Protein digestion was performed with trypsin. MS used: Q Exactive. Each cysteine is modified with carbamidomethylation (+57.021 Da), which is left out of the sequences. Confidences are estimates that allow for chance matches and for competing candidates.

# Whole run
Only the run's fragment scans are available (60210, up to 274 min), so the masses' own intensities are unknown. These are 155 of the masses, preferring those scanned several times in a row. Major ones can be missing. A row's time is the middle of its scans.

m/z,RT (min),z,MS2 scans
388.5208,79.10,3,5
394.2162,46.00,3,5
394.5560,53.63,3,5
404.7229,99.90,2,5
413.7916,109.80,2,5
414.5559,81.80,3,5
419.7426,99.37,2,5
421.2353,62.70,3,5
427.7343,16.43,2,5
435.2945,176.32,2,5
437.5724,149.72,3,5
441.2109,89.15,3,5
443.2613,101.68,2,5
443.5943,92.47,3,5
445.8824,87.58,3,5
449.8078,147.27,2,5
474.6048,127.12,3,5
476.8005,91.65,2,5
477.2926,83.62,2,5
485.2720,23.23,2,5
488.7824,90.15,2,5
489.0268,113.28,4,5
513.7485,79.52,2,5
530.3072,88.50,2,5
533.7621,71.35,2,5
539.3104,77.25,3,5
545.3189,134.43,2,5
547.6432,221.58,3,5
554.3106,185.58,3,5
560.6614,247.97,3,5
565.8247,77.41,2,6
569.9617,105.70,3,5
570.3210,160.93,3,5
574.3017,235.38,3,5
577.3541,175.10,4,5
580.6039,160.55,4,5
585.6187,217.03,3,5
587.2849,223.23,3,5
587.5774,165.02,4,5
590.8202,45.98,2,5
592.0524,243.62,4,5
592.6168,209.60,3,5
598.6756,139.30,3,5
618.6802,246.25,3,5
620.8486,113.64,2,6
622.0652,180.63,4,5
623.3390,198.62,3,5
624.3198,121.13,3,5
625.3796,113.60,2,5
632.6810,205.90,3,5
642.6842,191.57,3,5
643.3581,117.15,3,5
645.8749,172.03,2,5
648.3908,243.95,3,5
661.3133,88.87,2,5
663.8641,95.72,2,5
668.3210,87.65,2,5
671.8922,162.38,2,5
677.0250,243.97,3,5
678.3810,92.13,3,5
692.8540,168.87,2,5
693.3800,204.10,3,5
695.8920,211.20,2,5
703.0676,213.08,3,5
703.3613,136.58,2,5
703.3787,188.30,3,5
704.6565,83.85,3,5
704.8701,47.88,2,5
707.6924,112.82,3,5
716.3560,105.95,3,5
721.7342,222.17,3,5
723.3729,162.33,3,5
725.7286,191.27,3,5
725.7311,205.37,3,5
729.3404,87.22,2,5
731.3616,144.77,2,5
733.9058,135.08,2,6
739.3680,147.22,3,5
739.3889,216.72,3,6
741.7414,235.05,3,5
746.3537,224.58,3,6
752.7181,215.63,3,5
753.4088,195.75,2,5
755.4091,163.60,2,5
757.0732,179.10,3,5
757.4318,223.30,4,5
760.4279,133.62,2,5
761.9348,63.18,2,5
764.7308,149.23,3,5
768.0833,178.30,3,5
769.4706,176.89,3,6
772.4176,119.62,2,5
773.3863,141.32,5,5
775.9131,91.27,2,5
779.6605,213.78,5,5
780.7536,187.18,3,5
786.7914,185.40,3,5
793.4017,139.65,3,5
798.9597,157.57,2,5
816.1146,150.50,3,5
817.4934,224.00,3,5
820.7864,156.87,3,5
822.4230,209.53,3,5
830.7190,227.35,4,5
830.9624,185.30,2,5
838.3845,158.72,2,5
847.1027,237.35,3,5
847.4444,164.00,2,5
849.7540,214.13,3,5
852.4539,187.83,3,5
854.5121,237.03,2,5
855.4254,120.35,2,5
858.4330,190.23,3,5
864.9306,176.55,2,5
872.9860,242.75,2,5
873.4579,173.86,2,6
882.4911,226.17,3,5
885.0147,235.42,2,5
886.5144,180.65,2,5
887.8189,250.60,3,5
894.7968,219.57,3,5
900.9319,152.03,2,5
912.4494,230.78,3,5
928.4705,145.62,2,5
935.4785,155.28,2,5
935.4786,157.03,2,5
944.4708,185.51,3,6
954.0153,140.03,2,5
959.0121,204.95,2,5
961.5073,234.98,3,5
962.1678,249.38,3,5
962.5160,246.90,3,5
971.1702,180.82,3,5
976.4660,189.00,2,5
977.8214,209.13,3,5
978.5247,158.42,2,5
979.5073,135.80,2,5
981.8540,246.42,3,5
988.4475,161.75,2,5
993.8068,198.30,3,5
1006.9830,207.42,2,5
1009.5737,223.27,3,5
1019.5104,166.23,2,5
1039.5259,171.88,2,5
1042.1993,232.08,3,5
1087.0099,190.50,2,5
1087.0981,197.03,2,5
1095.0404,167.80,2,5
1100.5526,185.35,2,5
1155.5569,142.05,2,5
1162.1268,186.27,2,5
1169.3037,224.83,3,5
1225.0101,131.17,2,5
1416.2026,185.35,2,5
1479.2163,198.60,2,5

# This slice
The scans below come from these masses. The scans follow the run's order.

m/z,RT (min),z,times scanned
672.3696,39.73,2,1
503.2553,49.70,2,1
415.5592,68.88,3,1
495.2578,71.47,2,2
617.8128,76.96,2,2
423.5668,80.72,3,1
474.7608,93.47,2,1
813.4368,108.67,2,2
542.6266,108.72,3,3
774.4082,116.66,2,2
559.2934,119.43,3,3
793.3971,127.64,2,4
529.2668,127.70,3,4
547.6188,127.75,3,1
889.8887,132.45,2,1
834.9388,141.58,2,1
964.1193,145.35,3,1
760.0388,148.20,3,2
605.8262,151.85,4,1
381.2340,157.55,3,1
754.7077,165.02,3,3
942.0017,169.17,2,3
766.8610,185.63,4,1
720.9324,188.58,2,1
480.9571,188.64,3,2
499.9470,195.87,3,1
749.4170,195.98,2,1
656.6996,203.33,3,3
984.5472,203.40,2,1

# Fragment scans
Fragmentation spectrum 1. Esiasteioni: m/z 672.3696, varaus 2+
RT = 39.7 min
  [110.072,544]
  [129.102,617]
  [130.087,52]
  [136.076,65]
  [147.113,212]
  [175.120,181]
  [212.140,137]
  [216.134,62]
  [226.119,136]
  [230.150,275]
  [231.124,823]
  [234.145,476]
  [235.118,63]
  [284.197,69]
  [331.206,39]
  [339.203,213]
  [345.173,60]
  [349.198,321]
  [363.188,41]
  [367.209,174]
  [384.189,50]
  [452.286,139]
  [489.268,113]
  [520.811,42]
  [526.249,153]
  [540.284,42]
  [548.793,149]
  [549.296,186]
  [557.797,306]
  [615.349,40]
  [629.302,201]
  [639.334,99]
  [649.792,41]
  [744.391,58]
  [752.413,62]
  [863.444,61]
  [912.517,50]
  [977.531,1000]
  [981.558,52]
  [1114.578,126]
Plausible peptides: {"TKHPQLLYESK": "99%"}
Explained peaks: 110.07 = imm. H, 129.10 = y1-H2O, 130.09 = y1-NH3, 136.08 = imm. Y, 147.11 = y1, 212.14 = b2-H2O, 216.13 = y2-H2O, 226.12 = internal PQ, 230.15 = b2, 234.15 = y2, 235.12 = internal HP, 339.20 = internal PQL, 345.17 = y3-H2O, 349.20 = b3-H2O, 363.19 = y3, 367.21 = b3, 452.29 = internal PQLL, 489.27 = y8++, 526.25 = y4, 548.79 = y9-H2O++, 549.30 = y9-H2O++ M+1, 557.80 = y9++, 615.35 = internal PQLLY, 639.33 = y5, 744.39 = internal PQLLYE, 752.41 = y6, 863.44 = y7-NH3, 977.53 = y8, 981.56 = b8, 1114.58 = y9

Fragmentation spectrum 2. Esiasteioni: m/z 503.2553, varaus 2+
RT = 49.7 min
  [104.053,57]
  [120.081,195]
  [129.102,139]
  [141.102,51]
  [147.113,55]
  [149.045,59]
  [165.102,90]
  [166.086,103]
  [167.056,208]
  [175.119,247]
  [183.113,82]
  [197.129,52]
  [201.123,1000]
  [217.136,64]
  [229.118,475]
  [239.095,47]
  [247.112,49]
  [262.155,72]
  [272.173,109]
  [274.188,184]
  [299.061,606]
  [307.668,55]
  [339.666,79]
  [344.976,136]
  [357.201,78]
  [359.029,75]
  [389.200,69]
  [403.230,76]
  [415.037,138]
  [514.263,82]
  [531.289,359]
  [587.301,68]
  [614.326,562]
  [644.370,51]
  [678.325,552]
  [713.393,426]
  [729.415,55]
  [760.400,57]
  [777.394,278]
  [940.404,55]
Plausible peptides: {"DLVM(ox)QEVR": "99%"}
Explained peaks: 104.05 = imm. M, 175.12 = y1, 201.12 = a2, 229.12 = b2, 247.11 = internal VM(ox), 274.19 = y2, 307.67 = y5-CH4SO++, 339.67 = y5++, 357.20 = y6-CH4SO++, 389.20 = y6++, 403.23 = y3, 514.26 = y4-NH3, 531.29 = y4, 614.33 = y5-CH4SO, 678.33 = y5, 713.39 = y6-CH4SO, 777.39 = y6

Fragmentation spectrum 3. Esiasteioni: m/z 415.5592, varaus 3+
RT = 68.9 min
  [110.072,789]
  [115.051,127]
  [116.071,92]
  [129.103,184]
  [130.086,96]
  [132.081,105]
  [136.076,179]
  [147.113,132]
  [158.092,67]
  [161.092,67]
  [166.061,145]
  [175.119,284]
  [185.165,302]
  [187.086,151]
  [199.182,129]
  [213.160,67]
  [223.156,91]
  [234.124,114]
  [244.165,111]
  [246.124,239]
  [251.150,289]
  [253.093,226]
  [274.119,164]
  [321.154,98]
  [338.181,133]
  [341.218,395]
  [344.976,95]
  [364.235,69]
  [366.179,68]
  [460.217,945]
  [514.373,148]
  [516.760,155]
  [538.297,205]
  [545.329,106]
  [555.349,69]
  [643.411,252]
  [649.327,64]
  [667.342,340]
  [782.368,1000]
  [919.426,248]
Plausible peptides: {"VLLHDESIYR": "99%"}
Explained peaks: 110.07 = imm. H, 136.08 = imm. Y, 158.09 = y1-NH3, 175.12 = y1, 185.17 = a2, 213.16 = b2, 223.16 = internal LH-CO, 251.15 = internal LH, 253.09 = internal HD, 321.15 = y2-NH3, 338.18 = y2, 364.24 = internal LLH, 366.18 = internal LHD, 460.22 = y7++, 516.76 = y8++, 538.30 = y4, 649.33 = y5-H2O, 667.34 = y5, 782.37 = y6, 919.43 = y7

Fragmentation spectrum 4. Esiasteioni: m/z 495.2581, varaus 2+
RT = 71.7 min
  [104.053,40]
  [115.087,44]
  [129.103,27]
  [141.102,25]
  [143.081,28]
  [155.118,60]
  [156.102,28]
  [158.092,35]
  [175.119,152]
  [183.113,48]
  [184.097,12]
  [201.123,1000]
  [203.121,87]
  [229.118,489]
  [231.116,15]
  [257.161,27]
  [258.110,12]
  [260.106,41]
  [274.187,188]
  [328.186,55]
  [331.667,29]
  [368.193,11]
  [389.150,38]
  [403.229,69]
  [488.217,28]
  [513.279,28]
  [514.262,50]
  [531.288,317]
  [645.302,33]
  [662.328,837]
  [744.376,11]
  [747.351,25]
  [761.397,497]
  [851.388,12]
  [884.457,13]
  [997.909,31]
Against scan 2, this peptide measures about 15.99 Da lighter. Shared peaks include that scan's b2, y1, y2, y3 and y4. Moved by the same mass, divided by the ion's charge: scan 2's y5 to 662.33, y5++ to 331.67, y6 to 761.40.
Plausible peptides: {"DLVMQEVR": "99%"}
Explained peaks: 104.05 = imm. M, 158.09 = y1-NH3, 175.12 = y1, 201.12 = a2, 203.12 = internal VM-CO, 229.12 = b2, 231.12 = internal VM, 257.16 = y2-NH3, 258.11 = internal QE, 260.11 = internal MQ, 274.19 = y2, 328.19 = b3, 331.67 = y5++, 389.15 = internal MQE, 403.23 = y3, 488.22 = internal VMQE, 513.28 = y4-H2O, 514.26 = y4-NH3, 531.29 = y4, 645.30 = y5-NH3, 662.33 = y5, 744.38 = y6-NH3, 761.40 = y6

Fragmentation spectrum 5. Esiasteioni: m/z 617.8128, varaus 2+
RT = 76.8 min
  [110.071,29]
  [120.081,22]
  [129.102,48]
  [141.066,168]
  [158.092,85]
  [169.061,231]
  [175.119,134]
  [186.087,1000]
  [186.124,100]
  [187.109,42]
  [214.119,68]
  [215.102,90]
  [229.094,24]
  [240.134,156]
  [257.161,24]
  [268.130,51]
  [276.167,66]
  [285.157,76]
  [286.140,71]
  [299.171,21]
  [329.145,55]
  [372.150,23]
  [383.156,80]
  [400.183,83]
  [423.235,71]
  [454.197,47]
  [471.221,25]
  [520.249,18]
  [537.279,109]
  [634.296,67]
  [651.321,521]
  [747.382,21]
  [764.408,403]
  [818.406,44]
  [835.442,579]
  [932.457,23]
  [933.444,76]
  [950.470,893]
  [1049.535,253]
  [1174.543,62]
Plausible peptides: {"ANVDAINNFTR": "99%"}
Explained peaks: 120.08 = imm. F, 158.09 = a2, 169.06 = b2-NH3, 175.12 = y1, 186.09 = b2, 186.12 = internal NV-CO, 187.11 = internal VD-CO, 214.12 = internal NV, 215.10 = internal VD, 229.09 = internal NN, 257.16 = a3, 268.13 = b3-NH3, 276.17 = y2, 285.16 = b3, 286.14 = internal VDA, 299.17 = internal AIN, 329.15 = internal NVD, 383.16 = b4-NH3, 400.18 = b4, 423.24 = y3, 454.20 = b5-NH3, 471.22 = b5, 520.25 = y4-NH3, 537.28 = y4, 634.30 = y5-NH3, 651.32 = y5, 747.38 = y6-NH3, 764.41 = y6, 835.44 = y7, 932.46 = y8-H2O, 933.44 = y8-NH3, 950.47 = y8, 1049.54 = y9

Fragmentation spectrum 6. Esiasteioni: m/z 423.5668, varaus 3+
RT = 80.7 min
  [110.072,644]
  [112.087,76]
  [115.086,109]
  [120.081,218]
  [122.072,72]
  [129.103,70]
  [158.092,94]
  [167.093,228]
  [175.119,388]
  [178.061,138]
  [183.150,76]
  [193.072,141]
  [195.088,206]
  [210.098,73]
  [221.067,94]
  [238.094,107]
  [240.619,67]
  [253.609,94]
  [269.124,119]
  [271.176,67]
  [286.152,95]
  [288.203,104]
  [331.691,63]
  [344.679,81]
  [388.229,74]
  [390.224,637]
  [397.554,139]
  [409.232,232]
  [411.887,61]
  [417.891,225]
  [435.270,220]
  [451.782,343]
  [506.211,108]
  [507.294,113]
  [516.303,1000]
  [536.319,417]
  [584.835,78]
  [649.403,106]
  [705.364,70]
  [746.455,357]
Plausible peptides: {"(carb)-GHERPLTFLR": "90%"}
Explained peaks: 110.07 = imm. H, 112.09 = imm. R-NH3, 120.08 = imm. F, 158.09 = y1-NH3, 175.12 = y1, 210.10 = a2, 238.09 = b2, 253.61 = b4-NH3++, 271.18 = y2-NH3, 286.15 = internal ER, 288.20 = y2, 390.22 = y9+++, 417.89 = precursor-NH3+++, 435.27 = y3, 451.78 = y7++, 506.21 = b4-NH3, 507.29 = y8-H2O++, 516.30 = y8++, 536.32 = y4, 584.84 = y9++, 649.40 = y5, 746.46 = y6

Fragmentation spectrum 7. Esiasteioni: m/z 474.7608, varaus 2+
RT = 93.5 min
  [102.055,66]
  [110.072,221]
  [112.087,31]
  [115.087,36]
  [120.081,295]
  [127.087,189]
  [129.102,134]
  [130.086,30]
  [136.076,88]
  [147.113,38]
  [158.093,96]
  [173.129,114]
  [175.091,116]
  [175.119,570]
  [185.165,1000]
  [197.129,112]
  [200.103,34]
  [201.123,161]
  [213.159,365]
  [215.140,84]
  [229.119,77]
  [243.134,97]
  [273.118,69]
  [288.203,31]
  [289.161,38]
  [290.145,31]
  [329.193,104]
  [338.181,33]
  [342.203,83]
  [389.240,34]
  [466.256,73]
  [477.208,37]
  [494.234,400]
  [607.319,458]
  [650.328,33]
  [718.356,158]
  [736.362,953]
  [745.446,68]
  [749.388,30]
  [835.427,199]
Plausible peptides: {"LVELGFDR": "99%"}
Explained peaks: 102.06 = imm. E, 112.09 = imm. R-NH3, 120.08 = imm. F, 158.09 = y1-NH3, 175.12 = y1, 185.17 = a2, 201.12 = internal VE-CO, 213.16 = b2, 215.14 = internal EL-CO, 229.12 = internal VE, 243.13 = internal EL, 273.12 = y2-NH3, 290.15 = y2, 342.20 = b3, 477.21 = y4-NH3, 494.23 = y4, 607.32 = y5, 718.36 = y6-H2O, 736.36 = y6, 835.43 = y7

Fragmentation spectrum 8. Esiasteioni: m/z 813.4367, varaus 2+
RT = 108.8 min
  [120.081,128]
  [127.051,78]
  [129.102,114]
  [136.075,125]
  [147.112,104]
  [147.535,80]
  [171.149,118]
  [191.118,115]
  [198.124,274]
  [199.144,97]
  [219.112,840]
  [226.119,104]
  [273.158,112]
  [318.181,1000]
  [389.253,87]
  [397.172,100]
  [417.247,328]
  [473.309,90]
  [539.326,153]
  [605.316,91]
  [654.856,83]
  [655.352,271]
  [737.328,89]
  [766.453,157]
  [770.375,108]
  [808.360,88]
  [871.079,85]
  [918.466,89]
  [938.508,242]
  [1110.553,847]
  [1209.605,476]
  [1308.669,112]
Plausible peptides: {"AFVVVGDGDGHVGLGVK": "99%"}
Explained peaks: 120.08 = imm. F, 129.10 = y1-H2O, 147.11 = y1, 171.15 = internal VV-CO, 191.12 = a2, 199.14 = internal VV, 219.11 = b2, 318.18 = b3, 389.25 = a4, 417.25 = b4, 473.31 = y5, 605.32 = y13++, 654.86 = y14++, 766.45 = y8, 938.51 = y10, 1110.55 = y12, 1209.61 = y13, 1308.67 = y14

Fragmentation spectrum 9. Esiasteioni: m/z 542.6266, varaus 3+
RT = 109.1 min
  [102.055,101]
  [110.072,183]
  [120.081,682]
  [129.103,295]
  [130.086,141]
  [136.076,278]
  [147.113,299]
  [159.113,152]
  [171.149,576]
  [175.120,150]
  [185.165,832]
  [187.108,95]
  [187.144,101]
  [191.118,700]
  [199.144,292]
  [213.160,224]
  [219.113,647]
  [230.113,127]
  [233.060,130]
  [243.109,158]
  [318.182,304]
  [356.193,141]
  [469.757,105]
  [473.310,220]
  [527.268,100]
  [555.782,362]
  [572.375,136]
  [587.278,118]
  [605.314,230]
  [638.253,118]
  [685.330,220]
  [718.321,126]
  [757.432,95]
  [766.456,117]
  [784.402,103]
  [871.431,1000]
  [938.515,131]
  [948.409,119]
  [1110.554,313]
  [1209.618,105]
Same neutral mass as scan 8, in a different charge state and at about the same time. Recurring here: that scan's b3, y1, y5, y8, y10, y12, y13 and y13++.
Plausible peptides: {"AFVVVGDGDGHVGLGVK": "99%"}
Explained peaks: 110.07 = imm. H, 120.08 = imm. F, 129.10 = y1-H2O, 130.09 = y1-NH3, 147.11 = y1, 171.15 = internal VV-CO, 191.12 = a2, 199.14 = internal VV, 219.11 = b2, 318.18 = b3, 469.76 = y10++, 473.31 = y5, 527.27 = y11++, 555.78 = y12++, 572.38 = y6, 605.31 = y13++, 766.46 = y8, 938.52 = y10, 1110.55 = y12, 1209.62 = y13

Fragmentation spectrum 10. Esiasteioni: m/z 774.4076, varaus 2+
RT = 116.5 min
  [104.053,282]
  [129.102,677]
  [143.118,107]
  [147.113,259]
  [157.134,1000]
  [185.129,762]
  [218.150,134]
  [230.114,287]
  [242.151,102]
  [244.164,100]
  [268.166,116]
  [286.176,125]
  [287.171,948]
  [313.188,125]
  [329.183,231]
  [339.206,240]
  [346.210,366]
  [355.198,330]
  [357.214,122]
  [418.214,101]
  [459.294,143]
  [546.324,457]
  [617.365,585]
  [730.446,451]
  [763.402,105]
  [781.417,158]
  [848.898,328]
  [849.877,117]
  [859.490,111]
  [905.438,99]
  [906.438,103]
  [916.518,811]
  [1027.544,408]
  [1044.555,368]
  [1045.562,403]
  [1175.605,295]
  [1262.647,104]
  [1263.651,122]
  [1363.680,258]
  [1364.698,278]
Plausible peptides: {"AITSMQGEIASLQAK": "99%"}
Explained peaks: 104.05 = imm. M, 129.10 = y1-H2O, 147.11 = y1, 157.13 = a2, 185.13 = b2, 218.15 = y2, 242.15 = internal LQ, 268.17 = b3-H2O, 286.18 = b3, 313.19 = internal LQA, 329.18 = y3-NH3, 346.21 = y3, 355.20 = b4-H2O, 357.21 = y7-NH3++, 459.29 = y4, 546.32 = y5, 617.37 = y6, 730.45 = y7, 859.49 = y8, 916.52 = y9, 1027.54 = y10-NH3, 1044.56 = y10, 1045.56 = y10 M+1, 1175.61 = y11, 1262.65 = y12, 1263.65 = y12 M+1, 1363.68 = y13

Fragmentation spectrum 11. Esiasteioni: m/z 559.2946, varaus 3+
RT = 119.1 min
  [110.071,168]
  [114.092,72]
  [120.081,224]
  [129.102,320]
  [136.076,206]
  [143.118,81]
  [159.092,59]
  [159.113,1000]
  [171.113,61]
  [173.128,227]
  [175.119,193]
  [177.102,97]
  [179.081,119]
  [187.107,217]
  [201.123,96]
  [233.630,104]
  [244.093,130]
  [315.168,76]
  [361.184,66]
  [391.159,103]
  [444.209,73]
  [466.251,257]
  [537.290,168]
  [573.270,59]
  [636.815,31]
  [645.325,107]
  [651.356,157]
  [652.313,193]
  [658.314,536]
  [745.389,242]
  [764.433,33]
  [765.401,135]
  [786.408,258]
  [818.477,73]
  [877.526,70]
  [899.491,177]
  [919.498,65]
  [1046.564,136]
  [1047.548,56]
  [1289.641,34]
Plausible peptides: {"SVSINEFLKPAEGER": "99%"}
Explained peaks: 120.08 = imm. F, 159.11 = a2, 173.13 = internal SI-CO, 175.12 = y1, 187.11 = b2, 201.12 = internal SI, 244.09 = internal NE, 315.17 = internal SIN, 361.18 = y3, 391.16 = internal NEF, 444.21 = internal SINE, 636.82 = y11-NH3++, 645.33 = y11++, 658.31 = y6, 745.39 = y13++, 786.41 = y7, 899.49 = y8, 1046.56 = y9, 1289.64 = y11

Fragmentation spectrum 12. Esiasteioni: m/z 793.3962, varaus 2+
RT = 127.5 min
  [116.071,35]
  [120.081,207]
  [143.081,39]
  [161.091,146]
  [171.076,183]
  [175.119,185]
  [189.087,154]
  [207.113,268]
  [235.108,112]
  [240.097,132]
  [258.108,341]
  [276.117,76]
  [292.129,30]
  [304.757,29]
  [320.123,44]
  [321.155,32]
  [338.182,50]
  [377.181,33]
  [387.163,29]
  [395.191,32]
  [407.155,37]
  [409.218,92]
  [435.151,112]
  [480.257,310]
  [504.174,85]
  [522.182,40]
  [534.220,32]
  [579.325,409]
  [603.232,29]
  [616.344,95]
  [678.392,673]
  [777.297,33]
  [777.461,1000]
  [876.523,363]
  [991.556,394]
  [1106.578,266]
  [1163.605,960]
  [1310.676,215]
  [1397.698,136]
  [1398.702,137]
Plausible peptides: {"TSAYGDDVVVVAAYR": "99%"}
Explained peaks: 143.08 = internal AA, 161.09 = a2, 171.08 = b2-H2O, 175.12 = y1, 189.09 = b2, 207.11 = internal AY-CO, 235.11 = internal AY, 292.13 = internal AYG, 321.16 = y2-NH3, 338.18 = y2, 407.16 = internal AYGD, 409.22 = y3, 480.26 = y4, 579.33 = y5, 678.39 = y6, 777.46 = y7, 876.52 = y8, 991.56 = y9, 1106.58 = y10, 1163.61 = y11, 1397.70 = y13, 1398.70 = y13 M+1

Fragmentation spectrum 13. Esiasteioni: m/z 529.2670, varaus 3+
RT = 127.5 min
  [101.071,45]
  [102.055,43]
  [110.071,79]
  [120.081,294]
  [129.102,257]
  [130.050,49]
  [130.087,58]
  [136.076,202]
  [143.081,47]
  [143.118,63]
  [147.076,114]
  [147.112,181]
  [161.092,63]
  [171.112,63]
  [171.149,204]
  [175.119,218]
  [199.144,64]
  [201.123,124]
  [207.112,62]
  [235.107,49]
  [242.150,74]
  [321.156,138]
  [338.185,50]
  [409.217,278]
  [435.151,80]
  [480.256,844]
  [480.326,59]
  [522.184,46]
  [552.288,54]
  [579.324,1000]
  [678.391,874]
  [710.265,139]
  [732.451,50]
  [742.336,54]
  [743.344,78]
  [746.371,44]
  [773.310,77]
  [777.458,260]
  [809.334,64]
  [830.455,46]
Same neutral mass as scan 12, in a different charge state and at about the same time. Shared peaks include scan 12's y1, y2, y3, y4, y5, y6 and y7.
Plausible peptides: {"TSAYGDDVVVVAAYR": "99%"}
Explained peaks: 136.08 = imm. Y, 143.08 = internal AA, 143.12 = internal VA-CO, 161.09 = a2, 171.11 = internal VA, 171.15 = internal VV-CO, 175.12 = y1, 199.14 = internal VV, 207.11 = internal AY-CO, 235.11 = internal AY, 242.15 = internal VAA, 321.16 = y2-NH3, 338.19 = y2, 409.22 = y3, 480.26 = y4, 579.32 = y5, 678.39 = y6, 710.27 = b7, 777.46 = y7, 809.33 = b8

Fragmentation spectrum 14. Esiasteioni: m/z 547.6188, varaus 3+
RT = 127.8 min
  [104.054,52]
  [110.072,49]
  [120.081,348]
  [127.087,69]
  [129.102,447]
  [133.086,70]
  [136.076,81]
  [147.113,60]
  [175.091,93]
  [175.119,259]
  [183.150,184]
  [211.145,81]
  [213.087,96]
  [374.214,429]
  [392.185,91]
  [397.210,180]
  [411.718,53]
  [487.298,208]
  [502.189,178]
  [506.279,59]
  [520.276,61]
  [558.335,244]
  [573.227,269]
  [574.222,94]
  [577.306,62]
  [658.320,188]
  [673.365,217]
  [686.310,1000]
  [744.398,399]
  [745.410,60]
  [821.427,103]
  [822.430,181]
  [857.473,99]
Plausible peptides: {"DRDDALPLADALGAAR at M+1": "99%"}
Explained peaks: 175.12 = y1, 183.15 = internal LP-CO, 211.15 = internal LP, 374.21 = y4, 392.19 = b7++, 397.21 = internal DALP, 487.30 = y5, 502.19 = b4, 558.34 = y6, 573.23 = b5, 673.37 = y7, 686.31 = b6, 744.40 = y8

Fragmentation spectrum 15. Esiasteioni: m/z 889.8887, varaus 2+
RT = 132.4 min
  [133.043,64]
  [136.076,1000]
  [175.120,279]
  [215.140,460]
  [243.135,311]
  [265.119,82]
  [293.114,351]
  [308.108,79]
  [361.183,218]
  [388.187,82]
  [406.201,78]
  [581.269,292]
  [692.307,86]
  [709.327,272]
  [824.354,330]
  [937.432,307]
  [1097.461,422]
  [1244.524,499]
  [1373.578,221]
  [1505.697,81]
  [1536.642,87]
Plausible peptides: {"ELYEFCLDQGYADR": "99%"}
Explained peaks: 133.04 = imm. C(cam), 136.08 = imm. Y, 175.12 = y1, 215.14 = a2, 243.14 = b2, 265.12 = internal YE-CO, 293.11 = internal YE, 308.11 = internal FC, 361.18 = y3, 388.19 = b3-H2O, 406.20 = b3, 581.27 = y5, 692.31 = y6-NH3, 709.33 = y6, 824.35 = y7, 937.43 = y8, 1097.46 = y9, 1244.52 = y10, 1373.58 = y11, 1536.64 = y12

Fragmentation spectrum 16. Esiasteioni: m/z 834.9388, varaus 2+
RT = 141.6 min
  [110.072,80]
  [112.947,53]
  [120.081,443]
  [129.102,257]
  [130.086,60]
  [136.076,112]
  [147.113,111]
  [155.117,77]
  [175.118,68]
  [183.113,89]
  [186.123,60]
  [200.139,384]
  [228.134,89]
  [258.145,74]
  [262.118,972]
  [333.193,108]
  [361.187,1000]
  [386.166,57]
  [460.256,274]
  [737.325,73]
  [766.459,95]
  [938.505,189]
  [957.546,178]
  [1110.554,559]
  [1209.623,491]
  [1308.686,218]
Plausible peptides: {"(carb)-AFVVVGDGDGHVGLGVK": "35%", "something unlisted": "65%"}
Explained peaks: 110.07 = imm. H, 120.08 = imm. F, 129.10 = y1-H2O, 130.09 = y1-NH3, 147.11 = y1, 228.13 = internal GLG, 262.12 = b2, 333.19 = a3, 361.19 = b3, 460.26 = b4, 766.46 = y8, 938.51 = y10, 1110.55 = y12, 1209.62 = y13, 1308.69 = y14

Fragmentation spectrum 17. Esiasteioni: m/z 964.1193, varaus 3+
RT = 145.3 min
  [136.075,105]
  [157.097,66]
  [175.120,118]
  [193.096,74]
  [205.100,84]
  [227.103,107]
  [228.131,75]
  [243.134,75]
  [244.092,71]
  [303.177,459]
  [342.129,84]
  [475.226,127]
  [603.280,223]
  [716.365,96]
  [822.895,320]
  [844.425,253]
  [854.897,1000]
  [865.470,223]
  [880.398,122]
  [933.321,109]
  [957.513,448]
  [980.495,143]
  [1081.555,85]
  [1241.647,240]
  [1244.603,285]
Plausible peptides: {"EFCCNGTVVQDPELGQVIQLQGDQR": "90%"}
Explained peaks: 175.12 = y1, 227.10 = internal PE, 243.13 = internal EL, 244.09 = internal QD, 303.18 = y2, 342.13 = internal DPE, 475.23 = y4, 603.28 = y5, 716.37 = y6, 844.43 = y7, 957.51 = y8, 1081.56 = y20-H2O++, 1241.65 = y11

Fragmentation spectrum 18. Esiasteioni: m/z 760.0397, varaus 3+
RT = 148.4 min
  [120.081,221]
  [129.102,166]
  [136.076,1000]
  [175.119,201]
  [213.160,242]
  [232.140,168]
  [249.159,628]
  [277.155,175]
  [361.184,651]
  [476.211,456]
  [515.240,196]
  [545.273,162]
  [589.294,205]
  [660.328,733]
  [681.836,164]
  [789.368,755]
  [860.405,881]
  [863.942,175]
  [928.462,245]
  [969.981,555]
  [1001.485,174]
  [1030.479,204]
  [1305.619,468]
Plausible peptides: unidentified

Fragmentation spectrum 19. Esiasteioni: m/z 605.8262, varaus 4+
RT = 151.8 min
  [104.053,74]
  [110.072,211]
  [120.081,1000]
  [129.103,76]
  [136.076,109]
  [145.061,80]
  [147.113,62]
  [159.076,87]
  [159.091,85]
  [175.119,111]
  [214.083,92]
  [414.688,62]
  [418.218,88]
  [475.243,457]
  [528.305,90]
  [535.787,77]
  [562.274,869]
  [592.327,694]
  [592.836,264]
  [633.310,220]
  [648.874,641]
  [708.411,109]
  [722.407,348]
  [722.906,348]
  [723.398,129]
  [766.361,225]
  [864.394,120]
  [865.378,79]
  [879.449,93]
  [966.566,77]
Plausible peptides: {"IPLHVSSIAHQLFLSGSASGWGR": "90%"}
Explained peaks: 110.07 = imm. H, 120.08 = imm. F, 145.06 = internal SG, 159.08 = internal SA, 159.09 = imm. W, 175.12 = y1, 418.22 = y3, 475.24 = y4, 528.31 = b10++, 562.27 = y5, 592.33 = b11++, 633.31 = y6, 648.87 = b12++, 722.41 = b13++, 722.91 = b13++ M+1, 864.39 = y9

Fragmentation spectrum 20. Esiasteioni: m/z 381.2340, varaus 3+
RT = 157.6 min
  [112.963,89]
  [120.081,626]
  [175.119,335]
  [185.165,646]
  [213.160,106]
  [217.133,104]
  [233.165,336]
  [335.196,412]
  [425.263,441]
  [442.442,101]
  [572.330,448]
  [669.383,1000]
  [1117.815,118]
Plausible peptides: {"VILFPFLHR": "99%"}
Explained peaks: 120.08 = imm. F, 175.12 = y1, 185.17 = a2, 213.16 = b2, 335.20 = y5++, 425.26 = y3, 572.33 = y4, 669.38 = y5

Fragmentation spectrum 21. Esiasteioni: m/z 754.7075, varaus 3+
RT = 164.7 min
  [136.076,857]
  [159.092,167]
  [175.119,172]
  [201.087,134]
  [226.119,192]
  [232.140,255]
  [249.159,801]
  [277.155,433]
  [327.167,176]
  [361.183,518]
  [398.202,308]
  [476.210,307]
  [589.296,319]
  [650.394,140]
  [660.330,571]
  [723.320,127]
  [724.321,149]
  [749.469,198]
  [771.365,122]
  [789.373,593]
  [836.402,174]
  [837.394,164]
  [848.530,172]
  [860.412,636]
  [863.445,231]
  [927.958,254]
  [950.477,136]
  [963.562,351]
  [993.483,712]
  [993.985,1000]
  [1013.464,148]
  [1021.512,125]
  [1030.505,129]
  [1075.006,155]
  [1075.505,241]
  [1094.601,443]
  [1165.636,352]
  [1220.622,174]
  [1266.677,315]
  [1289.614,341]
Plausible peptides: no peptide assigned

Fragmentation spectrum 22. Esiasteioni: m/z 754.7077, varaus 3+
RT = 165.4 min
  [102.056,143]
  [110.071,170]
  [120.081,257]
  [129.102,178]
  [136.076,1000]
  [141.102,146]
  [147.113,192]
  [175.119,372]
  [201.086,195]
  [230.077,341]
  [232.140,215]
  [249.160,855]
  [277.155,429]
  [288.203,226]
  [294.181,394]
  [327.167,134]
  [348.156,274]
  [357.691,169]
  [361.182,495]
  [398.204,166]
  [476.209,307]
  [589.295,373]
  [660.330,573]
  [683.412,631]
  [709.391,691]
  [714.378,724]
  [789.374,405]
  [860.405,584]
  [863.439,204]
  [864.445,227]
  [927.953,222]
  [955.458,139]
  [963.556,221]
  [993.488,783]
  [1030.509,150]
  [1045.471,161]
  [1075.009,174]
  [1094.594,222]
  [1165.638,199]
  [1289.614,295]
Plausible peptides: no confident match

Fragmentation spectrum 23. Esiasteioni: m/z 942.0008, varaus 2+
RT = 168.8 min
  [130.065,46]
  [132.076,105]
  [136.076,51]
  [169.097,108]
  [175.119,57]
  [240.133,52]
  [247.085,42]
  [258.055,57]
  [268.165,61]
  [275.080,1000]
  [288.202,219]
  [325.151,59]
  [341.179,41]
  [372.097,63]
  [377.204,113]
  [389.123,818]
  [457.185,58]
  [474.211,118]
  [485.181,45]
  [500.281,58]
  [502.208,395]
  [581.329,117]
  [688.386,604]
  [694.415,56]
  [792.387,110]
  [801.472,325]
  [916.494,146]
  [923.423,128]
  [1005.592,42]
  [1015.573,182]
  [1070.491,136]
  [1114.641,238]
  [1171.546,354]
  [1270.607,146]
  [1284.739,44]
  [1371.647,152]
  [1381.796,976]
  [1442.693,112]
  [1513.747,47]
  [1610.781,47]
Plausible peptides: {"NCNLPGIVVDLPTLTEK": "99%"}
Explained peaks: 247.09 = a2, 258.06 = b2-NH3, 268.17 = internal LPG, 275.08 = b2, 372.10 = b3-NH3, 377.20 = y3, 389.12 = b3, 474.21 = a4, 485.18 = b4-NH3, 502.21 = b4, 581.33 = internal PGIVVD, 688.39 = y6, 801.47 = y7, 916.49 = y8, 1015.57 = y9, 1114.64 = y10, 1284.74 = y12, 1381.80 = y13

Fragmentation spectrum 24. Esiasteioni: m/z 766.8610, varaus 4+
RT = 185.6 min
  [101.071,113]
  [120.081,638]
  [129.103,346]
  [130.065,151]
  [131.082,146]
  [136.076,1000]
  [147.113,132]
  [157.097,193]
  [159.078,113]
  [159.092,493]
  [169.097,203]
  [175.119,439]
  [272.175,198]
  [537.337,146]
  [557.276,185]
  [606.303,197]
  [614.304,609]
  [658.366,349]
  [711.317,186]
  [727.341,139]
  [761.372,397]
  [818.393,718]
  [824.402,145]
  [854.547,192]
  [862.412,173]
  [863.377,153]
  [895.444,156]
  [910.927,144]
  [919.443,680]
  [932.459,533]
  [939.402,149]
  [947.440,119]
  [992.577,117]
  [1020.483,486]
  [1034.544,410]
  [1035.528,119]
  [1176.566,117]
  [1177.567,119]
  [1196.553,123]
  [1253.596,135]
Plausible peptides: {"ASSEWILDCIAHGGDIYGVTTGFGGTSHR": "90%"}
Explained peaks: 120.08 = imm. F, 129.10 = internal GV-CO, 131.08 = a2, 136.08 = imm. Y, 157.10 = internal GV, 159.08 = b2, 159.09 = imm. W, 175.12 = y1, 557.28 = y5, 614.30 = y6, 727.34 = y27++++, 761.37 = y7, 818.39 = y8, 919.44 = y9, 1020.48 = y10, 1176.57 = y12, 1177.57 = y12 M+1

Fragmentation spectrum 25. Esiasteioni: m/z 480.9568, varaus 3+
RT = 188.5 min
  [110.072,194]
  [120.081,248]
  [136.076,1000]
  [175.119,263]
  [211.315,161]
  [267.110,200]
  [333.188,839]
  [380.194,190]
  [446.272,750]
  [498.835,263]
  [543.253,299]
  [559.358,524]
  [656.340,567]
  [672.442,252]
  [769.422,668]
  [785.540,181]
Plausible peptides: {"YLEHIILLLTGR": "99%"}
Explained peaks: 110.07 = imm. H, 136.08 = imm. Y, 175.12 = y1, 267.11 = internal EH, 333.19 = y3, 380.19 = internal LEH, 446.27 = y4, 543.25 = b4, 559.36 = y5, 656.34 = b5, 672.44 = y6, 769.42 = b6

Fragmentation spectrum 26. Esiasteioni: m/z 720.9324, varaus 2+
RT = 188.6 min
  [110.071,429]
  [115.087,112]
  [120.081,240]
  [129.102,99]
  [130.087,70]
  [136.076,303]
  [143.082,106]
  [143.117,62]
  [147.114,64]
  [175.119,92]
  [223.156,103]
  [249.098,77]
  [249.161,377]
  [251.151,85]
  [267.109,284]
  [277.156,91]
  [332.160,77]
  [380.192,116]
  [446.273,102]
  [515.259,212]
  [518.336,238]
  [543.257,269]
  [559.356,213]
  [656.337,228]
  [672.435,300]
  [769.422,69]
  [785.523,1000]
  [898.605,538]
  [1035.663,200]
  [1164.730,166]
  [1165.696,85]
The same neutral mass as scan 25, at another charge and at about the same time. The peaks in common include scan 25's b4, b5, b6, y1, y4, y5 and y6.
Plausible peptides: {"YLEHIILLLTGR": "99%"}
Explained peaks: 110.07 = imm. H, 136.08 = imm. Y, 175.12 = y1, 223.16 = internal HI-CO, 249.10 = internal EH-H2O, 249.16 = a2, 251.15 = internal HI, 267.11 = internal EH, 277.16 = b2, 380.19 = internal LEH, 446.27 = y4, 515.26 = a4, 518.34 = y9++, 543.26 = b4, 559.36 = y5, 656.34 = b5, 672.44 = y6, 769.42 = b6, 785.52 = y7, 898.61 = y8, 1035.66 = y9

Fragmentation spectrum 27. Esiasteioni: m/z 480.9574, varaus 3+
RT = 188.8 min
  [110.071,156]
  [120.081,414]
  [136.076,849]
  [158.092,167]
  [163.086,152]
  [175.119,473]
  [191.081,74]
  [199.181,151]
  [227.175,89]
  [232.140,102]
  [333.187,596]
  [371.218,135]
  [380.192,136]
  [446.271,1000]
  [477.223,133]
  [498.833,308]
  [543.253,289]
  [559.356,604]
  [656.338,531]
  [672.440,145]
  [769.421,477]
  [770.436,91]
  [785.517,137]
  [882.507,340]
The same neutral mass as scan 26, in a different charge state and at about the same time. Recurring here: scan 26's b4, b5, b6, y1, y4, y5, y6 and y7.
Plausible peptides: {"YLEHIILLLTGR": "99%"}
Explained peaks: 110.07 = imm. H, 136.08 = imm. Y, 158.09 = y1-NH3, 175.12 = y1, 199.18 = internal II-CO, 227.18 = internal II, 232.14 = y2, 333.19 = y3, 380.19 = internal LEH, 446.27 = y4, 543.25 = b4, 559.36 = y5, 656.34 = b5, 672.44 = y6, 769.42 = b6, 785.52 = y7, 882.51 = b7

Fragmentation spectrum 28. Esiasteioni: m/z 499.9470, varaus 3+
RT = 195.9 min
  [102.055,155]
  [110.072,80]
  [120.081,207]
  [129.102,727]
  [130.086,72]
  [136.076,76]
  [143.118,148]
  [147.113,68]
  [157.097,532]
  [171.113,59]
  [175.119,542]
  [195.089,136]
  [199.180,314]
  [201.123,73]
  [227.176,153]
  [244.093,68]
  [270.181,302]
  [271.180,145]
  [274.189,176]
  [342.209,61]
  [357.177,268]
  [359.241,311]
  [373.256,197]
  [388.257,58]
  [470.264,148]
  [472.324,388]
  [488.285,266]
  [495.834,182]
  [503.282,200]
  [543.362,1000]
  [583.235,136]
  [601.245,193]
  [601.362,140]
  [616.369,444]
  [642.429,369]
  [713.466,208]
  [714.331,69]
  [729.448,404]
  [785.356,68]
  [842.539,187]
Plausible peptides: {"QDLEDIAAVALALR": "99%"}
Explained peaks: 102.06 = imm. E, 143.12 = internal AV-CO, 171.11 = internal AV, 175.12 = y1, 244.09 = b2, 271.18 = y2-NH3, 342.21 = y3-NH3, 357.18 = b3, 359.24 = y3, 472.32 = y4, 543.36 = y5, 583.24 = b5-H2O, 601.25 = b5, 642.43 = y6, 713.47 = y7, 714.33 = b6

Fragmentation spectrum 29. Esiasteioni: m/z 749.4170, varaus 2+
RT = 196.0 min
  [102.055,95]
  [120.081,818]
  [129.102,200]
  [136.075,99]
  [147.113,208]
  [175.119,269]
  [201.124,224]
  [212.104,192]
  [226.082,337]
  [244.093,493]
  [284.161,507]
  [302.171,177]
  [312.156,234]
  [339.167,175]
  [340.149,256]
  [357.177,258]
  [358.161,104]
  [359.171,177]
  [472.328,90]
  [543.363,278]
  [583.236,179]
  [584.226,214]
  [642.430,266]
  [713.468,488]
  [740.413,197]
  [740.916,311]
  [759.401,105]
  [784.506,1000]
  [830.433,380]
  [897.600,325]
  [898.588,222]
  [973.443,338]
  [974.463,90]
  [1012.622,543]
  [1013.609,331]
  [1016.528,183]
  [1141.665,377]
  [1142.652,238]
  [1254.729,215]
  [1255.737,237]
The same neutral mass as scan 28, in a different charge state and at about the same time. Shared peaks include scan 28's b2, b3, y1, y4, y5, y6 and y7.
Plausible peptides: {"QDLEDIAAVALALR": "99%"}
Explained peaks: 102.06 = imm. E, 175.12 = y1, 226.08 = b2-H2O, 244.09 = b2, 339.17 = b3-H2O, 340.15 = b3-NH3, 357.18 = b3, 358.16 = internal DLE, 472.33 = y4, 543.36 = y5, 583.24 = b5-H2O, 584.23 = b5-NH3, 642.43 = y6, 713.47 = y7, 740.41 = precursor-H2O++, 740.92 = precursor-NH3++, 784.51 = y8, 897.60 = y9, 1012.62 = y10, 1141.67 = y11, 1254.73 = y12, 1255.74 = y12 M+1

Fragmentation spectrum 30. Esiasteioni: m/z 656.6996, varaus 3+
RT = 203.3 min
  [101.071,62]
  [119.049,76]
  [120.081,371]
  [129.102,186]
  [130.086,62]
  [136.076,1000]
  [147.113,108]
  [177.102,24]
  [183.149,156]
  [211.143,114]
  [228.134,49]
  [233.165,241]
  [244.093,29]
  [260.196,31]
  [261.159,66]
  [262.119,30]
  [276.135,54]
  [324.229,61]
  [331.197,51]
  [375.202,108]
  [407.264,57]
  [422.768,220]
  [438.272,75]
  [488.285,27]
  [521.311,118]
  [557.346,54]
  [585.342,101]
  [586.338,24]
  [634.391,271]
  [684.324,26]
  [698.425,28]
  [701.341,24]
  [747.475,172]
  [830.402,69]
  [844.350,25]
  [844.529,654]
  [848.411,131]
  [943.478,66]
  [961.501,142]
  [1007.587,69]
Plausible peptides: {"LFQDKESLYPLLNFLK": "99%"}
Explained peaks: 101.07 = imm. Q, 120.08 = imm. F, 129.10 = y1-H2O, 130.09 = y1-NH3, 136.08 = imm. Y, 147.11 = y1, 183.15 = internal PL-CO, 211.14 = internal PL, 228.13 = internal LN, 233.17 = a2, 244.09 = internal QD, 260.20 = y2, 261.16 = b2, 262.12 = internal NF, 276.14 = internal FQ, 324.23 = internal PLL, 375.20 = internal LNF, 407.26 = y3, 422.77 = y7++, 438.27 = internal PLLN, 488.29 = internal LLNF, 521.31 = y4, 585.34 = internal PLLNF, 634.39 = y5, 698.43 = internal PLLNFL, 747.48 = y6, 830.40 = b7-H2O, 844.53 = y7, 848.41 = b7, 943.48 = b8-H2O, 961.50 = b8, 1007.59 = y8

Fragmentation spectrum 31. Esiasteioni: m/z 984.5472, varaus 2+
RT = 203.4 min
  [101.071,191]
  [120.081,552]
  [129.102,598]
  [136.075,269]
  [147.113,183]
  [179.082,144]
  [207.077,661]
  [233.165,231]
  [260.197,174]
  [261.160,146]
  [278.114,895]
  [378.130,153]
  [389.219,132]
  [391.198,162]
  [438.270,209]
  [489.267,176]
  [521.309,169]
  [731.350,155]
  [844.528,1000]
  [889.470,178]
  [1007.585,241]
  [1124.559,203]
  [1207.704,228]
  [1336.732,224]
Same neutral mass as scan 30, in a different charge state and at about the same time. Shared peaks include scan 30's b2, y1, y2, y4, y7 and y8.
Plausible peptides: {"LFQDKESLYPLLNFLK": "99%"}
Explained peaks: 101.07 = imm. Q, 120.08 = imm. F, 129.10 = y1-H2O, 136.08 = imm. Y, 147.11 = y1, 233.17 = a2, 260.20 = y2, 261.16 = b2, 389.22 = b3, 438.27 = internal PLLN, 521.31 = y4, 844.53 = y7, 1007.59 = y8, 1124.56 = b9, 1207.70 = y10, 1336.73 = y11

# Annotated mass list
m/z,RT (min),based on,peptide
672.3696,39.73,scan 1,TKHPQLLYESK
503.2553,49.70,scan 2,DLVM(ox)QEVR
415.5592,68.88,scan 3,VLLHDESIYR
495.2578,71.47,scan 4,DLVMQEVR
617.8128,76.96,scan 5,ANVDAINNFTR
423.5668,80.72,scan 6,(carb)-GHERPLTFLR
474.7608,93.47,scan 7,LVELGFDR
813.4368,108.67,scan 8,AFVVVGDGDGHVGLGVK
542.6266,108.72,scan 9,AFVVVGDGDGHVGLGVK
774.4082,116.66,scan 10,AITSMQGEIASLQAK
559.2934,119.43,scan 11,SVSINEFLKPAEGER
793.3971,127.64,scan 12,TSAYGDDVVVVAAYR
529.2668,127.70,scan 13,TSAYGDDVVVVAAYR
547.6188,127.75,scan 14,DRDDALPLADALGAAR at M+1
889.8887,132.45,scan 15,ELYEFCLDQGYADR
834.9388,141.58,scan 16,(carb)-AFVVVGDGDGHVGLGVK (only a guess)
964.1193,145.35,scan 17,EFCCNGTVVQDPELGQVIQLQGDQR
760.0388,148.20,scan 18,unknown
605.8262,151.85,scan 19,IPLHVSSIAHQLFLSGSASGWGR
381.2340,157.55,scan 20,VILFPFLHR
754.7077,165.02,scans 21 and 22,unknown
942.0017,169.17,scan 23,NCNLPGIVVDLPTLTEK
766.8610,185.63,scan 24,ASSEWILDCIAHGGDIYGVTTGFGGTSHR
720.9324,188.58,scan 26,YLEHIILLLTGR
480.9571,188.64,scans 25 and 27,YLEHIILLLTGR
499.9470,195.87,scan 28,QDLEDIAAVALALR
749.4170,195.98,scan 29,QDLEDIAAVALALR
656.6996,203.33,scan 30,LFQDKESLYPLLNFLK
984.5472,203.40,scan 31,LFQDKESLYPLLNFLK